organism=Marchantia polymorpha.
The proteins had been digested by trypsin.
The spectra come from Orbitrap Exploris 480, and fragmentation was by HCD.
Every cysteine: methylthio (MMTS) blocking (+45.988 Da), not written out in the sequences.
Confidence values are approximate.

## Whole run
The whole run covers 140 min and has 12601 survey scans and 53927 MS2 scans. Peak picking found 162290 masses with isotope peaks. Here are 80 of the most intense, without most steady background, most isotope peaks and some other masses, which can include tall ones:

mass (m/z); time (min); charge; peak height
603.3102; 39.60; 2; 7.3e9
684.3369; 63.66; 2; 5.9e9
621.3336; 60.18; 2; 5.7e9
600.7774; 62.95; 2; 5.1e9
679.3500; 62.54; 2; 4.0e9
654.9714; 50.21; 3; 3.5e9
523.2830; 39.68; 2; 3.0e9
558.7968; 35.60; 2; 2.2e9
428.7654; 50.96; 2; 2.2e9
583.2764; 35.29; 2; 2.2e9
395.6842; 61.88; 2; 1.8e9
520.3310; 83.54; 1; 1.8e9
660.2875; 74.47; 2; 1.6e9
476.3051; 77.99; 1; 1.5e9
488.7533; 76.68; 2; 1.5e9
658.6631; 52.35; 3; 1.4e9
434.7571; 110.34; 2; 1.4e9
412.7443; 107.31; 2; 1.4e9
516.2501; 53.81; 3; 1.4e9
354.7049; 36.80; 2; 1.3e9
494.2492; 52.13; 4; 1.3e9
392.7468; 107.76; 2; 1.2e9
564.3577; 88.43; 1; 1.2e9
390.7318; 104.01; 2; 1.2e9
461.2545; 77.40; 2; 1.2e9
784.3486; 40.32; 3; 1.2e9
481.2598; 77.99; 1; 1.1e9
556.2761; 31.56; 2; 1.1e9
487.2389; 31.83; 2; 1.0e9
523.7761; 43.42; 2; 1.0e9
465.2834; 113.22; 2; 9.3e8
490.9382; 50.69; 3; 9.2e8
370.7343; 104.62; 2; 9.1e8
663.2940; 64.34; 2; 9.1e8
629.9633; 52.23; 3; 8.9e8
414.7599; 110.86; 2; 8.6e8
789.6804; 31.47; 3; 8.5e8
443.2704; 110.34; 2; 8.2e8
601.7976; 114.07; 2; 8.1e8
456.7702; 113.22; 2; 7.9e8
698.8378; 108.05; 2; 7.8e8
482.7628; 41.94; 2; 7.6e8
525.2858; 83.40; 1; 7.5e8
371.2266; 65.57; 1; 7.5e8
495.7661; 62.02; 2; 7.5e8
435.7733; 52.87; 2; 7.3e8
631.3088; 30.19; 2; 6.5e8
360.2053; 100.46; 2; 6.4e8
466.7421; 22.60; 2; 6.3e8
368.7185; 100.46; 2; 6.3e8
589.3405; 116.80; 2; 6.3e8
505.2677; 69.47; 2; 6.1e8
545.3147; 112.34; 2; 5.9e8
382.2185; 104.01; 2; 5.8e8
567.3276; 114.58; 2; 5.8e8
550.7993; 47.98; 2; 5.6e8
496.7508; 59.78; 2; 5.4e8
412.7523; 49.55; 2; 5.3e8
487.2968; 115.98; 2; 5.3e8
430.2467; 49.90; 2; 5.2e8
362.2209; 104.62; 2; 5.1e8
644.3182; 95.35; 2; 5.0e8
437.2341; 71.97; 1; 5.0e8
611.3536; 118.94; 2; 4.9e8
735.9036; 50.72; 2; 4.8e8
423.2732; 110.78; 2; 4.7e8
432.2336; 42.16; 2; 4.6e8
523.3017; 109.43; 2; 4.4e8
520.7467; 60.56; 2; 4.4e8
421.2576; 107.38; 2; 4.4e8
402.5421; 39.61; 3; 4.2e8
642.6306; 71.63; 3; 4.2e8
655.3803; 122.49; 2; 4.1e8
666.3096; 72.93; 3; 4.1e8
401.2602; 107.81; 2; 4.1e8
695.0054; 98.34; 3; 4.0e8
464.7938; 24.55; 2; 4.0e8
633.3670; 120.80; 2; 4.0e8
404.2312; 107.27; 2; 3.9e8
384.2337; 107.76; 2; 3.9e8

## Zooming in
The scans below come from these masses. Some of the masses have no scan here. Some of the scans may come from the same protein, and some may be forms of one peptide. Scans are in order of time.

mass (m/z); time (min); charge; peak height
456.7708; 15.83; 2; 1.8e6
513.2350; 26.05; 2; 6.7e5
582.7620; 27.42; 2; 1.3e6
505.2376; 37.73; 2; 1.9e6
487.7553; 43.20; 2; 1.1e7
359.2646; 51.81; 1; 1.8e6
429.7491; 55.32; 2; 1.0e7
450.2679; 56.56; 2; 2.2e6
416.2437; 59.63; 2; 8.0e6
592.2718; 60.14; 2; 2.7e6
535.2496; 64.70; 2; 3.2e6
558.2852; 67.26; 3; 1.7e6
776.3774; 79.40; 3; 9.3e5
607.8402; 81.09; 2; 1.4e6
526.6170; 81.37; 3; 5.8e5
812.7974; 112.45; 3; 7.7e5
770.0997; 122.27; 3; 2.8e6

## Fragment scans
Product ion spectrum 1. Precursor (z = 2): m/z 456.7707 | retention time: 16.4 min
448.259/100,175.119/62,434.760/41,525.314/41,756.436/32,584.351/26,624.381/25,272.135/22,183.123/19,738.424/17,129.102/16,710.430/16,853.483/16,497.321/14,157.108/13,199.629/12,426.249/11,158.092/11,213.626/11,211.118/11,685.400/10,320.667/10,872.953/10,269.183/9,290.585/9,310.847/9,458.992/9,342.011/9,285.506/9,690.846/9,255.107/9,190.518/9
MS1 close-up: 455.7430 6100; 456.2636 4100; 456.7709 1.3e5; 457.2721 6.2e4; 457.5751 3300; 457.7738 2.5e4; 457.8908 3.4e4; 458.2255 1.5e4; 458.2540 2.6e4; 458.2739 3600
Proposed sequence: RATPVVNR
ID confidence: very strong, 99%
Matched peaks:
m/z 175.119: y(1) +R
m/z 584.351: y(5)
m/z 685.400: y(6) +T
m/z 756.436: y(7) +A
m/z 426.249: b(4)
m/z 213.626: b(4)²⁺
m/z 525.314: b(5) +V
m/z 624.381: b(6) +V
m/z 738.424: b(7) +N
m/z 157.108: y(1)-H2O
m/z 158.092: y(1)-NH3
m/z 272.135: y(2)-NH3
m/z 211.118: b(2)-NH3
m/z 497.321: a(5)
m/z 710.430: a(7)
m/z 448.259: prec-NH3²⁺

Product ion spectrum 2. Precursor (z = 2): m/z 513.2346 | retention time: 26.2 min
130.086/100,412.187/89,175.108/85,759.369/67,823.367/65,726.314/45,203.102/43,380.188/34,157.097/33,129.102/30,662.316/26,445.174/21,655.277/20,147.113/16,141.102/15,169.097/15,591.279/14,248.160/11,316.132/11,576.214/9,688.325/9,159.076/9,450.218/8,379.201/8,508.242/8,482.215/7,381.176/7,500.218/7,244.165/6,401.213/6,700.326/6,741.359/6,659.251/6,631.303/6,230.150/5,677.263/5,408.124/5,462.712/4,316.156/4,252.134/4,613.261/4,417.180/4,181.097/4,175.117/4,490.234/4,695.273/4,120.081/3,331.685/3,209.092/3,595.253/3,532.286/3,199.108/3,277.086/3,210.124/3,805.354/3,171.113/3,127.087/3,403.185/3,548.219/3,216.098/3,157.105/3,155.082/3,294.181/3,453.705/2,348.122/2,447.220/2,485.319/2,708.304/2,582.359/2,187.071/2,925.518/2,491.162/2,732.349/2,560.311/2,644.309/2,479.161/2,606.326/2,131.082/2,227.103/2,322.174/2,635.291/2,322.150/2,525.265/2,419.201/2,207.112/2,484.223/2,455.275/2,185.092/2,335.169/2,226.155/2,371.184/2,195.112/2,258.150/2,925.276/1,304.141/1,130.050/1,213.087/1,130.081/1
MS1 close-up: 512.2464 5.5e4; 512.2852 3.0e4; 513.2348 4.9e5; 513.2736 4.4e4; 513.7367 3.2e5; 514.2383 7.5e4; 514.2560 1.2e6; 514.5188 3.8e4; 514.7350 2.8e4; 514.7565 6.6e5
Proposed sequence: TTPAM(+15.99)EMTK
ID confidence: very strong, 99%
Matched peaks:
m/z 147.113: y(1) +K
m/z 248.160: y(2) +T
m/z 379.201: y(3) +M
m/z 508.242: y(4) +E
m/z 655.277: y(5) +M(+15.99)
m/z 726.314: y(6) +A
m/z 823.367: y(7) +P
m/z 412.187: y(7)²⁺
m/z 462.712: y(8)²⁺ +T
m/z 203.102: b(2) +TT
m/z 129.102: y(1)-H2O
m/z 130.086: y(1)-NH3
m/z 230.150: y(2)-H2O
m/z 490.234: y(4)-H2O
m/z 591.279: y(5)-CH4SO
m/z 662.316: y(6)-CH4SO
m/z 708.304: y(6)-H2O
m/z 759.369: y(7)-CH4SO
m/z 805.354: y(7)-H2O
m/z 380.188: y(7)-CH4SO²⁺
m/z 403.185: y(7)-H2O²⁺
m/z 453.705: y(8)-H2O²⁺
m/z 185.092: b(2)-H2O
m/z 500.218: b(5)-H2O
m/z 175.108: a(2)
m/z 141.102: int(PA-CO)
m/z 169.097: int(PA)
m/z 171.113: int(TP-CO)
m/z 181.097: int(TP-H2O)
m/z 199.108: int(TP)
m/z 277.086: int(M(+15.99)E)
m/z 316.132: int(PAM(+15.99))
m/z 348.122: int(AM(+15.99)E)
m/z 408.124: int(M(+15.99)EM)
m/z 417.180: int(TPAM(+15.99))
m/z 445.174: int(PAM(+15.99)E)
m/z 479.161: int(AM(+15.99)EM)
m/z 576.214: int(PAM(+15.99)EM)
m/z 677.263: int(PAM(+15.99)EMT)

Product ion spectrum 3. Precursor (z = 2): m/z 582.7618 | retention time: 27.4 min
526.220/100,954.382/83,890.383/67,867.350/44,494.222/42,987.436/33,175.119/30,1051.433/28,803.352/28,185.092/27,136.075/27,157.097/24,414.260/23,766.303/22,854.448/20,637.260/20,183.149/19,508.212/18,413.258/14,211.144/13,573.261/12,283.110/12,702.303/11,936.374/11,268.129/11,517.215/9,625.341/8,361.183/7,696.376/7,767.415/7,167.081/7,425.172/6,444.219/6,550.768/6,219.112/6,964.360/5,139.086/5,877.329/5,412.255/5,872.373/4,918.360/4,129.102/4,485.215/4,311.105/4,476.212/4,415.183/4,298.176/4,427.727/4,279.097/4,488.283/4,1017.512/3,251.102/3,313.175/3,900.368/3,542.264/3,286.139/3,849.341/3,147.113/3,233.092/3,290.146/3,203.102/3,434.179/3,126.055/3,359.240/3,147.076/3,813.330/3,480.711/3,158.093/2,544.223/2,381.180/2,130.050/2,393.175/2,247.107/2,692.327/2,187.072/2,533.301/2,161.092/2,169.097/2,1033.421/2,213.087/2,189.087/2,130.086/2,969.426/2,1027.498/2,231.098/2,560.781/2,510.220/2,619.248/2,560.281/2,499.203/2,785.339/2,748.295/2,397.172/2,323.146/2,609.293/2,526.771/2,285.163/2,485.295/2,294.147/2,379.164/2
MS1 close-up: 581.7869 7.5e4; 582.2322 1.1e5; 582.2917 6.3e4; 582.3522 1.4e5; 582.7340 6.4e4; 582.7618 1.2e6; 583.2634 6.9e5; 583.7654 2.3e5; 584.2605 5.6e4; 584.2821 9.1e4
Proposed sequence: IPSTEEM(+15.99)ADR
ID confidence: very strong, 99%
Matched peaks:
m/z 175.119: y(1) +R
m/z 290.146: y(2) +D
m/z 361.183: y(3) +A
m/z 508.212: y(4) +M(+15.99)
m/z 637.260: y(5) +E
m/z 766.303: y(6) +E
m/z 867.350: y(7) +T
m/z 434.179: y(7)²⁺
m/z 954.382: y(8) +S
m/z 1051.433: y(9) +P
m/z 526.220: y(9)²⁺
m/z 211.144: b(2) +IP
m/z 298.176: b(3) +S
m/z 158.093: y(1)-NH3
m/z 444.219: y(4)-CH4SO
m/z 573.261: y(5)-CH4SO
m/z 619.248: y(5)-H2O
m/z 702.303: y(6)-CH4SO
m/z 748.295: y(6)-H2O
m/z 803.352: y(7)-CH4SO
m/z 849.341: y(7)-H2O
m/z 425.172: y(7)-H2O²⁺
m/z 890.383: y(8)-CH4SO
m/z 936.374: y(8)-H2O
m/z 987.436: y(9)-CH4SO
m/z 1033.421: y(9)-H2O
m/z 494.222: y(9)-CH4SO²⁺
m/z 517.215: y(9)-H2O²⁺
m/z 183.149: a(2)
m/z 550.768: prec-CH4SO²⁺
m/z 157.097: int(PS-CO)
m/z 161.092: int(ST-CO)
m/z 167.081: int(PS-H2O)
m/z 185.092: int(PS)
m/z 187.072: int(AD)
m/z 189.087: int(ST)
m/z 203.102: int(TE-CO)
m/z 213.087: int(TE-H2O)
m/z 231.098: int(TE)
m/z 268.129: int(PST-H2O)
m/z 286.139: int(PST)
m/z 415.183: int(PSTE)
m/z 544.223: int(PSTEE)
Probable co-eluting peptide: M(+15.99)YSAAHEAIR (2+, m/z 582.78): b(2) 311.105, y(3) 359.240, y(4) 488.283, y(5) 625.341, y(6) 696.376, y(7) 767.415, y(8) 854.448, y(9) 1017.512

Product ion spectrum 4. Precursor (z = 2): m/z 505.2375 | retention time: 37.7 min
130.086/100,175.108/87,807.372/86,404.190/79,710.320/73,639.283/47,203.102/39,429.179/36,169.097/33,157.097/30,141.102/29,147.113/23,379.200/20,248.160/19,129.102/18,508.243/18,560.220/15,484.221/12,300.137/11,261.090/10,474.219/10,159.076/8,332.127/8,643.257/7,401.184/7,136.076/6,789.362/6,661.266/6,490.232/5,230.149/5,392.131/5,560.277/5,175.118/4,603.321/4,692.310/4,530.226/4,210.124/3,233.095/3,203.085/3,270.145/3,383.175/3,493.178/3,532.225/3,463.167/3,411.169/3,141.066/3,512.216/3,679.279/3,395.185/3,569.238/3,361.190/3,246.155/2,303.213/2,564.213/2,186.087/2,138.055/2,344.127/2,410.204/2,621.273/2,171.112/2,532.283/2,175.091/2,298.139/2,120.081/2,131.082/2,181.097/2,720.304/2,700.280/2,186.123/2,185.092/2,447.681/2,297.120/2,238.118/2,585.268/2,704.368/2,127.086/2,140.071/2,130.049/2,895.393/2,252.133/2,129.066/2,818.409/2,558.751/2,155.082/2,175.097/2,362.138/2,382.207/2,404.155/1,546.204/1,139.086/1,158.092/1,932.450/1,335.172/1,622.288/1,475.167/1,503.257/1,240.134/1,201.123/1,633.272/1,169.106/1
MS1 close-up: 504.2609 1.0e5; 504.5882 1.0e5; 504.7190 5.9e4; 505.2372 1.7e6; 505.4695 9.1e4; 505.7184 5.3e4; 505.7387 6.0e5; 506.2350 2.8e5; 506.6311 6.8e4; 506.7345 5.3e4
Against scan 2, this peptide measures about 15.99 Da lighter. The peaks in common include scan 2's b(2), y(1), y(2), y(3) and y(4). Moved by the same mass, divided by the ion's charge: that scan's y(5) to 639.283, y(6) to 710.320, y(7) to 807.372, y(7)²⁺ to 404.190.
Proposed sequence: TTPAMEMTK
ID confidence: very strong, 99%
Matched peaks:
m/z 147.113: y(1) +K
m/z 248.160: y(2) +T
m/z 379.200: y(3) +M
m/z 508.243: y(4) +E
m/z 639.283: y(5) +M
m/z 710.320: y(6) +A
m/z 807.372: y(7) +P
m/z 404.190: y(7)²⁺
m/z 203.102: b(2) +TT
m/z 129.102: y(1)-H2O
m/z 130.086: y(1)-NH3
m/z 230.149: y(2)-H2O
m/z 361.190: y(3)-H2O
m/z 490.232: y(4)-H2O
m/z 621.273: y(5)-H2O
m/z 692.310: y(6)-H2O
m/z 789.362: y(7)-H2O
m/z 395.185: y(7)-H2O²⁺
m/z 185.092: b(2)-H2O
m/z 484.221: b(5)-H2O
m/z 175.108: a(2)
m/z 141.102: int(PA-CO)
m/z 169.097: int(PA)
m/z 175.091: int(AM-CO)
m/z 203.085: int(AM)
m/z 233.095: int(MT)
m/z 252.133: int(TPA-H2O)
m/z 261.090: int(ME)
m/z 270.145: int(TPA)
m/z 300.137: int(PAM)
m/z 332.127: int(AME)
m/z 344.127: int(EMT-H2O)
m/z 362.138: int(EMT)
m/z 392.131: int(MEM)
m/z 401.184: int(TPAM)
m/z 429.179: int(PAME)
m/z 463.167: int(AMEM)
m/z 493.178: int(MEMT)
m/z 560.220: int(PAMEM)
m/z 661.266: int(PAMEMT)

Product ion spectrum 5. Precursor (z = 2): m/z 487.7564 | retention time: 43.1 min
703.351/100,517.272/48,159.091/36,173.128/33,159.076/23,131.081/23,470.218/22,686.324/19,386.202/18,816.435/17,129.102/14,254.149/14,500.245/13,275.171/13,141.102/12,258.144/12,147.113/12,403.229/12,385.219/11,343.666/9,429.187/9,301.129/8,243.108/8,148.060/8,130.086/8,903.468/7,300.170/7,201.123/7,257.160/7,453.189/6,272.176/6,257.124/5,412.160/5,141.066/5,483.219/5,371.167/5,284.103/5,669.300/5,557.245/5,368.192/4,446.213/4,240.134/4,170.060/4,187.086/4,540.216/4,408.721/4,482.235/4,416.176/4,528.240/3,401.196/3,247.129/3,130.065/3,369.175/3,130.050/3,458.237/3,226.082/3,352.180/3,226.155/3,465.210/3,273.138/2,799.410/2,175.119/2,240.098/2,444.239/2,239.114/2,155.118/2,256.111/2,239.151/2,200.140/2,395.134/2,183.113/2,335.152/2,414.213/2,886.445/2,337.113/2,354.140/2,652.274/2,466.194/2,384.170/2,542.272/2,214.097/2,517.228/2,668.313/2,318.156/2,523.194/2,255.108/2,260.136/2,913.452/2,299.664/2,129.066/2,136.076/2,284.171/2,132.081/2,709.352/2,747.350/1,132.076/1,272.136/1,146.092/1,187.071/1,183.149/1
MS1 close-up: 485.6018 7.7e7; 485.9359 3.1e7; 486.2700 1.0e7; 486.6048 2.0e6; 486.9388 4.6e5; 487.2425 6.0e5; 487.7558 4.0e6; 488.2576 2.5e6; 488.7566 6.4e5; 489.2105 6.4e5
Proposed sequence: ASIWNQQK
ID confidence: very strong, 99%
Matched peaks:
m/z 147.113: y(1) +K
m/z 275.171: y(2) +Q
m/z 403.229: y(3) +Q
m/z 517.272: y(4) +N
m/z 703.351: y(5) +W
m/z 352.180: y(5)²⁺
m/z 816.435: y(6) +I
m/z 408.721: y(6)²⁺
m/z 903.468: y(7) +S
m/z 159.076: b(2) +AS
m/z 458.237: b(4) +IW
m/z 129.102: y(1)-H2O
m/z 130.086: y(1)-NH3
m/z 257.160: y(2)-H2O
m/z 258.144: y(2)-NH3
m/z 385.219: y(3)-H2O
m/z 386.202: y(3)-NH3
m/z 500.245: y(4)-NH3
m/z 686.324: y(5)-NH3
m/z 343.666: y(5)-NH3²⁺
m/z 799.410: y(6)-NH3
m/z 886.445: y(7)-NH3
m/z 141.066: b(2)-H2O
m/z 254.149: b(3)-H2O
m/z 131.081: a(2)
m/z 173.128: int(SI-CO)
m/z 183.113: int(SI-H2O)
m/z 201.123: int(SI)
m/z 243.108: int(NQ)
m/z 257.124: int(QQ)
m/z 272.176: int(IW-CO)
m/z 300.170: int(IW)
m/z 301.129: int(WN)
m/z 371.167: int(NQQ)
m/z 414.213: int(IWN)
m/z 429.187: int(WNQ)
m/z 542.272: int(IWNQ)
m/z 557.245: int(WNQQ)
m/z 159.091: immonium W

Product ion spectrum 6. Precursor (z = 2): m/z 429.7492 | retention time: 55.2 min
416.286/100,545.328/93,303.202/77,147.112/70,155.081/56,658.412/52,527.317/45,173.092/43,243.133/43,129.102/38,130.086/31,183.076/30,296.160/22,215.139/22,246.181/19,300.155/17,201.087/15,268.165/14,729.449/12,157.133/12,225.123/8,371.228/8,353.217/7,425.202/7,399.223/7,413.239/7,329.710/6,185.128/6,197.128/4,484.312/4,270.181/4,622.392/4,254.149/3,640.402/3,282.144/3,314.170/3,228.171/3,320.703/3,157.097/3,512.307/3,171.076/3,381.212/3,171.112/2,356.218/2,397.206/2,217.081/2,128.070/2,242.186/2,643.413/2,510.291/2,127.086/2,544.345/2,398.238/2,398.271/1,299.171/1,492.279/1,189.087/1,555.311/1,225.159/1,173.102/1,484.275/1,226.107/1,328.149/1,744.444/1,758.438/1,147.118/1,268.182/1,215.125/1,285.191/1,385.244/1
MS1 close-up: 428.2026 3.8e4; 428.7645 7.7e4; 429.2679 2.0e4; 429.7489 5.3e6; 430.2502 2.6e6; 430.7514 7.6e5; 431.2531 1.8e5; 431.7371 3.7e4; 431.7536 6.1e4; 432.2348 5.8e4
Proposed sequence: EALELGVK
ID confidence: very strong, 99%
Matched peaks:
m/z 147.112: y(1) +K
m/z 246.181: y(2) +V
m/z 303.202: y(3) +G
m/z 416.286: y(4) +L
m/z 545.328: y(5) +E
m/z 658.412: y(6) +L
m/z 329.710: y(6)²⁺
m/z 729.449: y(7) +A
m/z 201.087: b(2) +EA
m/z 314.170: b(3) +L
m/z 129.102: y(1)-H2O
m/z 130.086: y(1)-NH3
m/z 228.171: y(2)-H2O
m/z 285.191: y(3)-H2O
m/z 527.317: y(5)-H2O
m/z 640.402: y(6)-H2O
m/z 320.703: y(6)-H2O²⁺
m/z 183.076: b(2)-H2O
m/z 296.160: b(3)-H2O
m/z 425.202: b(4)-H2O
m/z 173.092: a(2)
m/z 157.097: int(GV)
m/z 157.133: int(AL-CO)
m/z 171.112: int(LG)
m/z 185.128: int(AL)
m/z 215.139: int(LE-CO)
m/z 225.123: int(LE-H2O)
m/z 243.133: int(LE)
m/z 270.181: int(LGV)
m/z 282.144: int(ELG-H2O)
m/z 300.155: int(ELG)
m/z 356.218: int(LEL)
m/z 399.223: int(ELGV)
m/z 413.239: int(LELG)

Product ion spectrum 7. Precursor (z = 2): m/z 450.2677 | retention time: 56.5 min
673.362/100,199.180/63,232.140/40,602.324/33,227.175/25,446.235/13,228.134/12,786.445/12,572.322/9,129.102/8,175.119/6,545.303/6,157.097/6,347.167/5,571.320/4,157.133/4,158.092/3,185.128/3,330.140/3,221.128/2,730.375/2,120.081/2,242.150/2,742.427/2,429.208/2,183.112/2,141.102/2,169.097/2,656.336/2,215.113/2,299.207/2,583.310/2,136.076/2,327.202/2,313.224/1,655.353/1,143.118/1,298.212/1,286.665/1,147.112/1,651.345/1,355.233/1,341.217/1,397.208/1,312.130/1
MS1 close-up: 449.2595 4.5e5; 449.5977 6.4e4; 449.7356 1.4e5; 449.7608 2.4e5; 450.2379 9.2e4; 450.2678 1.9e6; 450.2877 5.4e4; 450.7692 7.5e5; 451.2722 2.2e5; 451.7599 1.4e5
Proposed sequence: LLAGVVDGR
ID confidence: very strong, 99%
Matched peaks:
m/z 175.119: y(1) +R
m/z 232.140: y(2) +G
m/z 347.167: y(3) +D
m/z 446.235: y(4) +V
m/z 545.303: y(5) +V
m/z 602.324: y(6) +G
m/z 673.362: y(7) +A
m/z 786.445: y(8) +L
m/z 227.175: b(2) +LL
m/z 298.212: b(3) +A
m/z 355.233: b(4) +G
m/z 158.092: y(1)-NH3
m/z 215.113: y(2)-NH3
m/z 330.140: y(3)-NH3
m/z 429.208: y(4)-NH3
m/z 655.353: y(7)-H2O
m/z 656.336: y(7)-NH3
m/z 199.180: a(2)
m/z 129.102: int(GV-CO)
m/z 157.097: int(GV)
m/z 157.133: int(LA-CO)
m/z 185.128: int(LA)
m/z 228.134: int(AGV)
m/z 242.150: int(LAG)
m/z 327.202: int(AGVV)
m/z 341.217: int(LAGV)

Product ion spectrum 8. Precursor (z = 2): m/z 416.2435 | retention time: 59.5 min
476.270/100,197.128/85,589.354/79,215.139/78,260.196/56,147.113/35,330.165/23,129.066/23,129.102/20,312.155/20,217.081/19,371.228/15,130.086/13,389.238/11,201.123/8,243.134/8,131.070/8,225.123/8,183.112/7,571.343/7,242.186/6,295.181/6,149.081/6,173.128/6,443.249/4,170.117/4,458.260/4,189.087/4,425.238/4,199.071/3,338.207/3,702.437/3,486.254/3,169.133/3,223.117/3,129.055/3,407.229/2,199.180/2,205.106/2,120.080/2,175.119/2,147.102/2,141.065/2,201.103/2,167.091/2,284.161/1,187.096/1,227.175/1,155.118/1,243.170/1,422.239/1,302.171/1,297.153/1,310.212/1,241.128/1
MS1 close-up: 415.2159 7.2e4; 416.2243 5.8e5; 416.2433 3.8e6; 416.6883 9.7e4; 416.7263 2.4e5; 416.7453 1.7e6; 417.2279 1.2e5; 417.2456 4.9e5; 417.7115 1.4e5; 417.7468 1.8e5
Proposed sequence: EILSELK
ID confidence: very strong, 98%
Matched peaks:
m/z 147.113: y(1) +K
m/z 260.196: y(2) +L
m/z 389.238: y(3) +E
m/z 476.270: y(4) +S
m/z 589.354: y(5) +L
m/z 295.181: y(5)²⁺
m/z 702.437: y(6) +I
m/z 243.134: b(2) +EI
m/z 443.249: b(4) +LS
m/z 129.102: y(1)-H2O
m/z 130.086: y(1)-NH3
m/z 242.186: y(2)-H2O
m/z 243.170: y(2)-NH3
m/z 371.228: y(3)-H2O
m/z 458.260: y(4)-H2O
m/z 571.343: y(5)-H2O
m/z 225.123: b(2)-H2O
m/z 338.207: b(3)-H2O
m/z 425.238: b(4)-H2O
m/z 215.139: a(2)
m/z 173.128: int(LS-CO)
m/z 183.112: int(LS-H2O)
m/z 189.087: int(SE-CO)
m/z 199.071: int(SE-H2O)
m/z 199.180: int(IL-CO)
m/z 201.123: int(LS)
m/z 217.081: int(SE)
m/z 227.175: int(IL)
m/z 312.155: int(LSE-H2O)
m/z 330.165: int(LSE)

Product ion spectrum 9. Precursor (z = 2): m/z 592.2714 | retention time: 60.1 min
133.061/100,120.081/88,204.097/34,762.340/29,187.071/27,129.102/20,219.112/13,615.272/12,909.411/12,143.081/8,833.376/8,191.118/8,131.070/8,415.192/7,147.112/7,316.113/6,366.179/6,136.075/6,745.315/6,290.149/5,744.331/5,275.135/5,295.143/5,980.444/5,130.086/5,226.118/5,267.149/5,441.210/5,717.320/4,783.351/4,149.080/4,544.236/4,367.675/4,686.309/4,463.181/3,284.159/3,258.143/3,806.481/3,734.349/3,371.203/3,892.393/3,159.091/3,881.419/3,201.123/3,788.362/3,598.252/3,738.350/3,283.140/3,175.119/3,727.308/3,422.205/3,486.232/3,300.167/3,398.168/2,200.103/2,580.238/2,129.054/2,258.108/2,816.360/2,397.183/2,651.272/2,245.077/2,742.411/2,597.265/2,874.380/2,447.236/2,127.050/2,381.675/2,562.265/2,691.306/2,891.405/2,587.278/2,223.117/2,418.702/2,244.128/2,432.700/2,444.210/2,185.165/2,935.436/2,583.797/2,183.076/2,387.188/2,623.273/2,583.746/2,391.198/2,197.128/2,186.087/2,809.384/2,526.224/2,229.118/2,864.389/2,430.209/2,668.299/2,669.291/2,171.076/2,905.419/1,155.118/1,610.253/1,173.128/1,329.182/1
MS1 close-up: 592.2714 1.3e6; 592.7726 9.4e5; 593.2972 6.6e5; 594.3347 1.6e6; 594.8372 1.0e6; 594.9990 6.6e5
Proposed sequence: GNKDEAFFAAN
ID confidence: very strong, 99%
Matched peaks:
m/z 133.061: y(1) +N
m/z 204.097: y(2) +A
m/z 275.135: y(3) +A
m/z 422.205: y(4) +F
m/z 300.167: b(3) +GNK
m/z 415.192: b(4) +D
m/z 544.236: b(5) +E
m/z 615.272: b(6) +A
m/z 762.340: b(7) +F
m/z 381.675: b(7)²⁺
m/z 909.411: b(8) +F
m/z 980.444: b(9) +A
m/z 186.087: y(2)-H2O
m/z 187.071: y(2)-NH3
m/z 258.108: y(3)-NH3
m/z 283.140: b(3)-NH3
m/z 397.183: b(4)-H2O
m/z 398.168: b(4)-NH3
m/z 526.224: b(5)-H2O
m/z 597.265: b(6)-H2O
m/z 598.252: b(6)-NH3
m/z 744.331: b(7)-H2O
m/z 745.315: b(7)-NH3
m/z 891.405: b(8)-H2O
m/z 587.278: a(6)
m/z 734.349: a(7)
m/z 881.419: a(8)
m/z 143.081: int(AA)
m/z 191.118: int(AF-CO)
m/z 219.112: int(AF)
m/z 244.128: int(KD)
m/z 245.077: int(DE)
m/z 267.149: int(FF-CO)
m/z 290.149: int(FAA)
m/z 295.143: int(FF)
m/z 316.113: int(DEA)
m/z 366.179: int(AFF)
m/z 444.210: int(KDEA)
m/z 463.181: int(DEAF)
m/z 120.081: immonium F

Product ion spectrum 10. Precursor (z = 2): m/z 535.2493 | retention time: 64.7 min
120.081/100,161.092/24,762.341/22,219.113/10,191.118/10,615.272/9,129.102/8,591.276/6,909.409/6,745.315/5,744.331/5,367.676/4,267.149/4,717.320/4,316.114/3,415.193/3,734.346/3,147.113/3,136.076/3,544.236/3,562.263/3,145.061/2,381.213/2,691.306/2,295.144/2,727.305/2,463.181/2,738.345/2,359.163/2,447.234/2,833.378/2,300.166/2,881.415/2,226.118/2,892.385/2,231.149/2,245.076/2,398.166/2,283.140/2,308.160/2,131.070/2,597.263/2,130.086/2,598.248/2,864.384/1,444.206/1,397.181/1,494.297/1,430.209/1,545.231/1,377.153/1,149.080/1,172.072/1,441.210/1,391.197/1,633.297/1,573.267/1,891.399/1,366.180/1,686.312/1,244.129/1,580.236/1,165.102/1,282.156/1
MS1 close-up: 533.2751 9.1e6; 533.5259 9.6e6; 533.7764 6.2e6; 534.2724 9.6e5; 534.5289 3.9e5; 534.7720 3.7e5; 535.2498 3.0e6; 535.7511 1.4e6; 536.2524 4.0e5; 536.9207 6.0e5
Compared with scan 9, the neutral mass is about 114.04 Da lighter. The peaks in common include scan 9's b(3), b(4), b(5), b(6), b(7) and b(8). Moved by the same mass: that scan's y(3) to 161.092 (y(2) here), y(4) to 308.160 (y(3) here).
Proposed sequence: GNKDEAFFAA
ID confidence: very strong, 99%
Matched peaks:
m/z 161.092: y(2) +AA
m/z 308.160: y(3) +F
m/z 172.072: b(2) +GN
m/z 300.166: b(3) +K
m/z 415.193: b(4) +D
m/z 544.236: b(5) +E
m/z 615.272: b(6) +A
m/z 762.341: b(7) +F
m/z 909.409: b(8) +F
m/z 441.210: y(8)-NH3²⁺
m/z 282.156: b(3)-H2O
m/z 283.140: b(3)-NH3
m/z 397.181: b(4)-H2O
m/z 398.166: b(4)-NH3
m/z 597.263: b(6)-H2O
m/z 598.248: b(6)-NH3
m/z 744.331: b(7)-H2O
m/z 745.315: b(7)-NH3
m/z 891.399: b(8)-H2O
m/z 892.385: b(8)-NH3
m/z 734.346: a(7)
m/z 881.415: a(8)
m/z 191.118: int(AF-CO)
m/z 219.113: int(AF)
m/z 244.129: int(KD)
m/z 245.076: int(DE)
m/z 267.149: int(FF-CO)
m/z 295.144: int(FF)
m/z 316.114: int(DEA)
m/z 366.180: int(AFF)
m/z 444.206: int(KDEA)
m/z 463.181: int(DEAF)
m/z 120.081: immonium F

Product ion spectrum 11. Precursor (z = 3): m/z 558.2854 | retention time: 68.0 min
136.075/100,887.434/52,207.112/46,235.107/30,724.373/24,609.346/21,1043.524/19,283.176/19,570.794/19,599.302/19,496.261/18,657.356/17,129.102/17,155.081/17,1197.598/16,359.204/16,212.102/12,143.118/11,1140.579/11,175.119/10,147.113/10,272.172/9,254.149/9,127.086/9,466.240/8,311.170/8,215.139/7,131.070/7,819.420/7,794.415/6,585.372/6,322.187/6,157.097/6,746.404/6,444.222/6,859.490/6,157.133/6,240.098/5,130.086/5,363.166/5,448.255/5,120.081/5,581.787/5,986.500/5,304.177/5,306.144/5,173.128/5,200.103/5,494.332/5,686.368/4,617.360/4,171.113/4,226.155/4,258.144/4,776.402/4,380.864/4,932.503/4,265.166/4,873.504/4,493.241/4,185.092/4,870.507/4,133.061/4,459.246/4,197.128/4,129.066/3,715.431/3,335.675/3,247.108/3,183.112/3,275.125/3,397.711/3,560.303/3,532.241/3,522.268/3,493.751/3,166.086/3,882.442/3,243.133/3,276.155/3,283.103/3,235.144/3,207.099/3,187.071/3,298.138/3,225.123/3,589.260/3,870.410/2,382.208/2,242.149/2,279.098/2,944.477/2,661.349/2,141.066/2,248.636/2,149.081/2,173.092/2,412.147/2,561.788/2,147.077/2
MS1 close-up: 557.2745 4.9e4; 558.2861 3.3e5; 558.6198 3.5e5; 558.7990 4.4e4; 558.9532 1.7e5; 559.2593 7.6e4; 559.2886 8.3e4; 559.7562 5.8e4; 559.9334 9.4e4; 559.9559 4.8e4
Proposed sequence: YAAGIGPGVYDIHSPR
ID confidence: very strong, 99%
Matched peaks:
m/z 175.119: y(1) +R
m/z 272.172: y(2) +P
m/z 359.204: y(3) +S
m/z 496.261: y(4) +H
m/z 248.636: y(4)²⁺
m/z 609.346: y(5) +I
m/z 724.373: y(6) +D
m/z 887.434: y(7) +Y
m/z 444.222: y(7)²⁺
m/z 986.500: y(8) +V
m/z 493.751: y(8)²⁺
m/z 1043.524: y(9) +G
m/z 522.268: y(9)²⁺
m/z 1140.579: y(10) +P
m/z 570.794: y(10)²⁺
m/z 1197.598: y(11) +G
m/z 599.302: y(11)²⁺
m/z 235.107: b(2) +YA
m/z 306.144: b(3) +A
m/z 363.166: b(4) +G
m/z 870.410: y(7)-NH3
m/z 561.788: y(10)-H2O²⁺
m/z 207.112: a(2)
m/z 127.086: int(GP-CO)
m/z 129.066: int(AG)
m/z 129.102: int(GV-CO)
m/z 143.118: int(GI-CO)
m/z 155.081: int(GP)
m/z 157.097: int(GV)
m/z 171.113: int(GI)
m/z 185.092: int(SP)
m/z 200.103: int(AAG)
m/z 212.102: int(GPG)
m/z 242.149: int(AGI)
m/z 254.149: int(PGV)
m/z 279.098: int(YD)
m/z 311.170: int(GPGV)
m/z 532.241: int(PGVYD)
m/z 136.075: immonium Y

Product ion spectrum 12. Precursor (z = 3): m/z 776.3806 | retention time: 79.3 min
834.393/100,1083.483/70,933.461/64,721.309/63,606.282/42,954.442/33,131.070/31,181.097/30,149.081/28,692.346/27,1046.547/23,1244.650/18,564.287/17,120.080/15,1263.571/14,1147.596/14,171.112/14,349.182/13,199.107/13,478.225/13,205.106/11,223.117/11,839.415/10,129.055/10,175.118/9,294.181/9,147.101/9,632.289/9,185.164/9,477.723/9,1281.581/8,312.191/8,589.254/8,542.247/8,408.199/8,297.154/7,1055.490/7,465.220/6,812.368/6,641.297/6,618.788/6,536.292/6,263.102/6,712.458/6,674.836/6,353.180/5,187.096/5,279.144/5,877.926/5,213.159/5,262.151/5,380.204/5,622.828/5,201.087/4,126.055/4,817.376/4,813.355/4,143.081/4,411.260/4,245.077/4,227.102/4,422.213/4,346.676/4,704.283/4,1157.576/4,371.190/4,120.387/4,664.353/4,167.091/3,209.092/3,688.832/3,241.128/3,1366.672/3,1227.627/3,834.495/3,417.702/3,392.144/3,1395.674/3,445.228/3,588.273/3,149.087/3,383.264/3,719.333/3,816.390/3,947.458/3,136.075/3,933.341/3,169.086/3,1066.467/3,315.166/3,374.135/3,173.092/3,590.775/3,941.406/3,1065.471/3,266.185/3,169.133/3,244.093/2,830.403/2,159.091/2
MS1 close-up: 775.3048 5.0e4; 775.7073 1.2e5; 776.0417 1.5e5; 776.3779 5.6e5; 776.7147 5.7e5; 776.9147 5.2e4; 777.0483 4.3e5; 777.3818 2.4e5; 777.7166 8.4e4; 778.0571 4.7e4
Proposed sequence: AAGAHGVQFDEPTLVLDQESSR
ID confidence: very strong, 99%
Matched peaks:
m/z 175.118: y(1) +R
m/z 262.151: y(2) +S
m/z 349.182: y(3) +S
m/z 478.225: y(4) +E
m/z 606.282: y(5) +Q
m/z 721.309: y(6) +D
m/z 834.393: y(7) +L
m/z 417.702: y(7)²⁺
m/z 933.461: y(8) +V
m/z 1046.547: y(9) +L
m/z 1147.596: y(10) +T
m/z 1244.650: y(11) +P
m/z 622.828: y(11)²⁺
m/z 143.081: b(2) +AA
m/z 408.199: b(5) +GAH
m/z 465.220: b(6) +G
m/z 564.287: b(7) +V
m/z 692.346: b(8) +Q
m/z 346.676: b(8)²⁺
m/z 839.415: b(9) +F
m/z 954.442: b(10) +D
m/z 477.723: b(10)²⁺
m/z 1083.483: b(11) +E
m/z 542.247: b(11)²⁺
m/z 590.775: b(12)²⁺ +P
m/z 1281.581: b(13) +T
m/z 641.297: b(13)²⁺
m/z 588.273: y(5)-H2O
m/z 589.254: y(5)-NH3
m/z 704.283: y(6)-NH3
m/z 816.390: y(7)-H2O
m/z 817.376: y(7)-NH3
m/z 1227.627: y(11)-NH3
m/z 1065.471: b(11)-H2O
m/z 1066.467: b(11)-NH3
m/z 1263.571: b(13)-H2O
m/z 632.289: b(13)-H2O²⁺
m/z 688.832: b(14)-H2O²⁺
m/z 380.204: a(5)
m/z 536.292: a(7)
m/z 664.353: a(8)
m/z 1055.490: a(11)
m/z 171.112: int(PT-CO)
m/z 181.097: int(PT-H2O)
m/z 185.164: int(LV-CO)
m/z 199.107: int(PT)
m/z 209.092: int(EP-H2O)
m/z 213.159: int(LV)
m/z 227.102: int(EP)
m/z 244.093: int(DQ)
m/z 245.077: int(DE)
m/z 263.102: int(FD)
m/z 294.181: int(PTL-H2O)
m/z 312.191: int(PTL)
m/z 374.135: int(FDE-H2O)
m/z 392.144: int(FDE)
m/z 411.260: int(PTLV)
m/z 422.213: int(HGVQ)
m/z 120.080: immonium F

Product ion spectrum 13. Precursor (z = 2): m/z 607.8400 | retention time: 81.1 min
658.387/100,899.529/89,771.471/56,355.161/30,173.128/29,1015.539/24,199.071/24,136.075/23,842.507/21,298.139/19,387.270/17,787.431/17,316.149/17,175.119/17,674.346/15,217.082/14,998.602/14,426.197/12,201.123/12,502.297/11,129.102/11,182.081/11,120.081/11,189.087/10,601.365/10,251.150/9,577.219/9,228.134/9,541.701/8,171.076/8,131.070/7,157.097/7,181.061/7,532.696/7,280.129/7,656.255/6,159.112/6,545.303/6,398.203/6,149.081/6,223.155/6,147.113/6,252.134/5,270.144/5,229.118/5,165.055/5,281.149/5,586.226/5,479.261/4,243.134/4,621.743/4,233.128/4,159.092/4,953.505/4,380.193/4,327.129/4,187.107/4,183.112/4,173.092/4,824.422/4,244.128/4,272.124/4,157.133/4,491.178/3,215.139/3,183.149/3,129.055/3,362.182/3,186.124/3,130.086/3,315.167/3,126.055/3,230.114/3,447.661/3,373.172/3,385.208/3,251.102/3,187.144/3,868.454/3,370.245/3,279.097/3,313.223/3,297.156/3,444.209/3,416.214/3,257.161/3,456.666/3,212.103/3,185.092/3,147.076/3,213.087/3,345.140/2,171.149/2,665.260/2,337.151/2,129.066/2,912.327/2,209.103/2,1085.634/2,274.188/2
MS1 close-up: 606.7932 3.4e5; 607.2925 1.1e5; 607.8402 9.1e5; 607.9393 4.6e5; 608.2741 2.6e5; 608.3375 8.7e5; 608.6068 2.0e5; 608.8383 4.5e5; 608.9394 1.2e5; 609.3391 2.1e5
Proposed sequence: ESVGAIGVDLVR
ID confidence: very strong, 99%
Matched peaks:
m/z 175.119: y(1) +R
m/z 274.188: y(2) +V
m/z 387.270: y(3) +L
m/z 502.297: y(4) +D
m/z 601.365: y(5) +V
m/z 658.387: y(6) +G
m/z 771.471: y(7) +I
m/z 842.507: y(8) +A
m/z 899.529: y(9) +G
m/z 998.602: y(10) +V
m/z 1085.634: y(11) +S
m/z 217.082: b(2) +ES
m/z 316.149: b(3) +V
m/z 373.172: b(4) +G
m/z 444.209: b(5) +A
m/z 257.161: y(2)-NH3
m/z 370.245: y(3)-NH3
m/z 199.071: b(2)-H2O
m/z 298.139: b(3)-H2O
m/z 355.161: b(4)-H2O
m/z 426.197: b(5)-H2O
m/z 189.087: a(2)
m/z 416.214: a(5)
m/z 129.066: int(GA)
m/z 129.102: int(VG-CO)
m/z 157.097: int(VG)
m/z 159.112: int(SV-CO)
m/z 187.107: int(SV)
m/z 201.123: int(DL-CO)
m/z 228.134: int(VGA)
m/z 229.118: int(DL)
m/z 244.128: int(SVG)
m/z 272.124: int(GVD)
m/z 315.167: int(SVGA)
m/z 385.208: int(IGVD)

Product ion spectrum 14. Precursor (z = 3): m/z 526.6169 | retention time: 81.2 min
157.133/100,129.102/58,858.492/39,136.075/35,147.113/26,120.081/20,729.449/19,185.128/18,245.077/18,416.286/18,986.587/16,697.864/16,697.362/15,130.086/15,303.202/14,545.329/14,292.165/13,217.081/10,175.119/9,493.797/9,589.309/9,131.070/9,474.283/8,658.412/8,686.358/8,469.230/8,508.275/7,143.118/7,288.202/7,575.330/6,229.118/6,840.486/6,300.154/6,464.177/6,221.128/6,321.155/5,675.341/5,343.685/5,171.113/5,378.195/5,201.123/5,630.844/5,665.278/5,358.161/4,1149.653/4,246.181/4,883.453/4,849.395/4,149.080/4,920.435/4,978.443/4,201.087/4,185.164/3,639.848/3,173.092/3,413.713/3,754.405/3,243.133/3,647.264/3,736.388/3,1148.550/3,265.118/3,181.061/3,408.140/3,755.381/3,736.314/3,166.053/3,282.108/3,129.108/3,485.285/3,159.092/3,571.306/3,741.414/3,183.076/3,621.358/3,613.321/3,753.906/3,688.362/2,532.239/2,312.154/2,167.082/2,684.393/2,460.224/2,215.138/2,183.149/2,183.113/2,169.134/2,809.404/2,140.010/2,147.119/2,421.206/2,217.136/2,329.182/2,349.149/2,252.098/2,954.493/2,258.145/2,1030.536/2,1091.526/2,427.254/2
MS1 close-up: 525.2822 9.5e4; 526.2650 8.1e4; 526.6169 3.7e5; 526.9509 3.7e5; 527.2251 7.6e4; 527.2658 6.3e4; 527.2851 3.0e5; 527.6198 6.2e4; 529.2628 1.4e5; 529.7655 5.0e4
Relative to scan 6, this peptide measures about 719.35 Da heavier. Recurring here: scan 6's y(1), y(2), y(3), y(4), y(5), y(6) and y(7). Shifted by that mass: that scan's b(2) to 920.435 (b(8) here).
Proposed sequence: ALDEYKEALELGVK
ID confidence: very strong, 99%
Matched peaks:
m/z 147.113: y(1) +K
m/z 246.181: y(2) +V
m/z 303.202: y(3) +G
m/z 416.286: y(4) +L
m/z 545.329: y(5) +E
m/z 658.412: y(6) +L
m/z 729.449: y(7) +A
m/z 858.492: y(8) +E
m/z 986.587: y(9) +K
m/z 493.797: y(9)²⁺
m/z 1149.653: y(10) +Y
m/z 575.330: y(10)²⁺
m/z 639.848: y(11)²⁺ +E
m/z 697.362: y(12)²⁺ +D
m/z 753.906: y(13)²⁺ +L
m/z 185.128: b(2) +AL
m/z 300.154: b(3) +D
m/z 849.395: b(7)
m/z 920.435: b(8) +A
m/z 129.102: y(1)-H2O
m/z 130.086: y(1)-NH3
m/z 840.486: y(8)-H2O
m/z 485.285: y(9)-NH3²⁺
m/z 630.844: y(11)-H2O²⁺
m/z 688.362: y(12)-H2O²⁺
m/z 157.133: a(2)
m/z 143.118: int(LG-CO)
m/z 171.113: int(LG)
m/z 173.092: int(EA-CO)
m/z 183.076: int(EA-H2O)
m/z 201.087: int(EA)
m/z 201.123: int(LD-CO)
m/z 215.138: int(LE-CO)
m/z 217.081: int(DE-CO)
m/z 229.118: int(LD)
m/z 243.133: int(LE)
m/z 245.077: int(DE)
m/z 258.145: int(KE)
m/z 292.165: int(YK)
m/z 329.182: int(KEA)
m/z 358.161: int(LDE)
m/z 408.140: int(DEY)
m/z 421.206: int(EYK)
m/z 427.254: int(ALEL)
m/z 136.075: immonium Y
m/z 697.864: y(12)²⁺ 13C
m/z 754.405: y(13)²⁺ 13C

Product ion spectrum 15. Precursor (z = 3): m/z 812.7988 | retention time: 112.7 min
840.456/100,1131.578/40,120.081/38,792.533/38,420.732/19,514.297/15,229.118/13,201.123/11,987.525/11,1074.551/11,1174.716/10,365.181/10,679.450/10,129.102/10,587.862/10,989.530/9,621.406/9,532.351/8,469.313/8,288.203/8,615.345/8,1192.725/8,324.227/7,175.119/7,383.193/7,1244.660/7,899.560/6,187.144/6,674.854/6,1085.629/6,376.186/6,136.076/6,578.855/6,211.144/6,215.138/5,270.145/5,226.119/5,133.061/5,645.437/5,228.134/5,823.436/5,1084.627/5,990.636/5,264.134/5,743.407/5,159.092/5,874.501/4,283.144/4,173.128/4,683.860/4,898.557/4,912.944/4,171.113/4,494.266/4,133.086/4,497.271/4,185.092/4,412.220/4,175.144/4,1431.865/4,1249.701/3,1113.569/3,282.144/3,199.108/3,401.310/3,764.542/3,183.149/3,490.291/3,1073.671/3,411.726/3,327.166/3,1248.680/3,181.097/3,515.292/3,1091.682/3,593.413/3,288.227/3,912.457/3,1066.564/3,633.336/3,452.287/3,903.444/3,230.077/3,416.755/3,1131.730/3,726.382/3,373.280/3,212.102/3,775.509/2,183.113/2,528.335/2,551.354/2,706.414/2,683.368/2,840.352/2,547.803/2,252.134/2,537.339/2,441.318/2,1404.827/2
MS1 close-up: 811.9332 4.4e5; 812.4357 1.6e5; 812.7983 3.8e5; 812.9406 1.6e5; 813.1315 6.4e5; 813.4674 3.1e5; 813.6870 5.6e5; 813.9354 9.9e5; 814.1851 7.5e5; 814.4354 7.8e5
Proposed sequence: KLNLPILPTTTIGSFPQTPELR
ID confidence: very strong, 99%
Matched peaks:
m/z 175.119: y(1) +R
m/z 288.203: y(2) +L
m/z 514.297: y(4) +PE
m/z 615.345: y(5) +T
m/z 743.407: y(6) +Q
m/z 840.456: y(7) +P
m/z 420.732: y(7)²⁺
m/z 987.525: y(8) +F
m/z 494.266: y(8)²⁺
m/z 1074.551: y(9) +S
m/z 1131.578: y(10) +G
m/z 1244.660: y(11) +I
m/z 469.313: b(4)
m/z 679.450: b(6) +PI
m/z 792.533: b(7) +L
m/z 990.636: b(9) +PT
m/z 1091.682: b(10) +T
m/z 1192.725: b(11) +T
m/z 497.271: y(4)-NH3
m/z 726.382: y(6)-NH3
m/z 823.436: y(7)-NH3
m/z 411.726: y(7)-H2O²⁺
m/z 412.220: y(7)-NH3²⁺
m/z 1113.569: y(10)-H2O
m/z 452.287: b(4)-NH3
m/z 775.509: b(7)-NH3
m/z 1073.671: b(10)-H2O
m/z 537.339: b(10)-H2O²⁺
m/z 1174.716: b(11)-H2O
m/z 587.862: b(11)-H2O²⁺
m/z 1431.865: b(14)-H2O
m/z 441.318: a(4)
m/z 764.542: a(7)
m/z 171.113: int(IG)
m/z 181.097: int(PT-H2O)
m/z 183.149: int(LP-CO)
m/z 187.144: int(TI-CO)
m/z 199.108: int(PT)
m/z 211.144: int(LP)
m/z 215.138: int(TI)
m/z 226.119: int(PQ)
m/z 228.134: int(LN)
m/z 324.227: int(LPI)
m/z 327.166: int(PQT)
m/z 120.081: immonium F

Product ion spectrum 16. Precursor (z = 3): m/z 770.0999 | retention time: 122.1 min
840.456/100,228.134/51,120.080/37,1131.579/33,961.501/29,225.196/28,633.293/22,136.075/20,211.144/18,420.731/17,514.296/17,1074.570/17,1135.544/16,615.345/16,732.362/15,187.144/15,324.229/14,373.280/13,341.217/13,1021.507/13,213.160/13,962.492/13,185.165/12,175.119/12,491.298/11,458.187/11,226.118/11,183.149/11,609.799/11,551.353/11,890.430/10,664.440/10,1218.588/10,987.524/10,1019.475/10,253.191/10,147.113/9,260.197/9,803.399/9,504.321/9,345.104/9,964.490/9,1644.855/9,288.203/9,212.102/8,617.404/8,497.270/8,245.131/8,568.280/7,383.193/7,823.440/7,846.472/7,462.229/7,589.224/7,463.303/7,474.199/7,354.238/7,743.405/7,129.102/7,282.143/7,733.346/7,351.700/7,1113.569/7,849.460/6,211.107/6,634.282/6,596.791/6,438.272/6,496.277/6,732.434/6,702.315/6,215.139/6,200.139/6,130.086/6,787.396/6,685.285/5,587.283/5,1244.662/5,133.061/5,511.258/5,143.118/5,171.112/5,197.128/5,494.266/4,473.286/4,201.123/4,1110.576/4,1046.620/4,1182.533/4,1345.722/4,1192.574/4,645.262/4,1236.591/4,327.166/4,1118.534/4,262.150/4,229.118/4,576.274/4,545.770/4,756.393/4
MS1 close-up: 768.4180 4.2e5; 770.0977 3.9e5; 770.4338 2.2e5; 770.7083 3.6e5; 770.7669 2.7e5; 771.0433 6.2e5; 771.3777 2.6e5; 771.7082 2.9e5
Relative to scan 15, the neutral mass is about 128.10 Da lighter. The peaks in common include that scan's y(5), y(6), y(7), y(7)²⁺, y(8), y(8)²⁺, y(10) and y(11). Shifted by that mass: scan 15's b(4) to 341.217 (b(3) here), b(6) to 551.353 (b(5) here), b(7) to 664.440 (b(6) here).
Proposed sequence: LNLPILPTTTIGSFPQTPELR
ID confidence: very strong, 99%
Matched peaks:
m/z 175.119: y(1) +R
m/z 288.203: y(2) +L
m/z 514.296: y(4) +PE
m/z 615.345: y(5) +T
m/z 743.405: y(6) +Q
m/z 840.456: y(7) +P
m/z 420.731: y(7)²⁺
m/z 987.524: y(8) +F
m/z 494.266: y(8)²⁺
m/z 1131.579: y(10) +GS
m/z 1244.662: y(11) +I
m/z 1644.855: y(15)
m/z 228.134: b(2) +LN
m/z 341.217: b(3) +L
m/z 438.272: b(4) +P
m/z 551.353: b(5) +I
m/z 664.440: b(6) +L
m/z 497.270: y(4)-NH3
m/z 1113.569: y(10)-H2O
m/z 211.107: b(2)-NH3
m/z 1046.620: b(10)-H2O
m/z 200.139: a(2)
m/z 324.229: int(LPI)
m/z 327.166: int(PQT)
m/z 120.080: immonium F

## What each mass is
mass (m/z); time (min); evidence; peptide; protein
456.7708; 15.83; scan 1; RATPVVNR; 5-methyltetrahydropteroyltriglutamate--homocysteine S-methyltransferase (A0AAF6ALH6)
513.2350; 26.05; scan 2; TTPAM(+15.99)EMTK; 5-methyltetrahydropteroyltriglutamate--homocysteine S-methyltransferase (A0AAF6ALH6)
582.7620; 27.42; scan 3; IPSTEEM(+15.99)ADR; 5-methyltetrahydropteroyltriglutamate--homocysteine S-methyltransferase (A0AAF6ALH6)
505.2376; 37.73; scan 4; TTPAMEMTK; 5-methyltetrahydropteroyltriglutamate--homocysteine S-methyltransferase (A0AAF6ALH6)
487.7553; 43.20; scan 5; ASIWNQQK; 5-methyltetrahydropteroyltriglutamate--homocysteine S-methyltransferase (A0AAF6ALH6)
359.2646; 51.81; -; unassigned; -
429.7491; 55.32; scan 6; EALELGVK; 5-methyltetrahydropteroyltriglutamate--homocysteine S-methyltransferase (A0AAF6ALH6)
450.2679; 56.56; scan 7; LLAGVVDGR; 5-methyltetrahydropteroyltriglutamate--homocysteine S-methyltransferase (A0AAF6ALH6)
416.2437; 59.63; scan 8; EILSELK; 5-methyltetrahydropteroyltriglutamate--homocysteine S-methyltransferase (A0AAF6ALH6)
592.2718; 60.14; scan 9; GNKDEAFFAAN; 5-methyltetrahydropteroyltriglutamate--homocysteine S-methyltransferase (A0AAF6ALH6)
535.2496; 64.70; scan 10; GNKDEAFFAA; 5-methyltetrahydropteroyltriglutamate--homocysteine S-methyltransferase (A0AAF6ALH6)
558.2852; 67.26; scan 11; YAAGIGPGVYDIHSPR; 5-methyltetrahydropteroyltriglutamate--homocysteine S-methyltransferase (A0AAF6ALH6)
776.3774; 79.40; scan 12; AAGAHGVQFDEPTLVLDQESSR; 5-methyltetrahydropteroyltriglutamate--homocysteine S-methyltransferase (A0AAF6ALH6)
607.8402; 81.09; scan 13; ESVGAIGVDLVR; 5-methyltetrahydropteroyltriglutamate--homocysteine S-methyltransferase (A0AAF6ALH6)
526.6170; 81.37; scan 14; ALDEYKEALELGVK; 5-methyltetrahydropteroyltriglutamate--homocysteine S-methyltransferase (A0AAF6ALH6)
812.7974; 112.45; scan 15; KLNLPILPTTTIGSFPQTPELR; 5-methyltetrahydropteroyltriglutamate--homocysteine S-methyltransferase (A0AAF6ALH6)
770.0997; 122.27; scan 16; LNLPILPTTTIGSFPQTPELR; 5-methyltetrahydropteroyltriglutamate--homocysteine S-methyltransferase (A0AAF6ALH6)

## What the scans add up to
- Scans 1, 2, 3, 4, 5, 6, 7, 8, 9, 10, 11, 12, 13, 14, 15 and 16: 15 peptides of 5-methyltetrahydropteroyltriglutamate--homocysteine S-methyltransferase (Mp_1g04570, A0AAF6ALH6). These scans cover residues 123-130, 183-191, 217-230, 270-298, 338-349, 368-376, 450-460, 492-499, 506-527 and 769-794 of its 845 residues.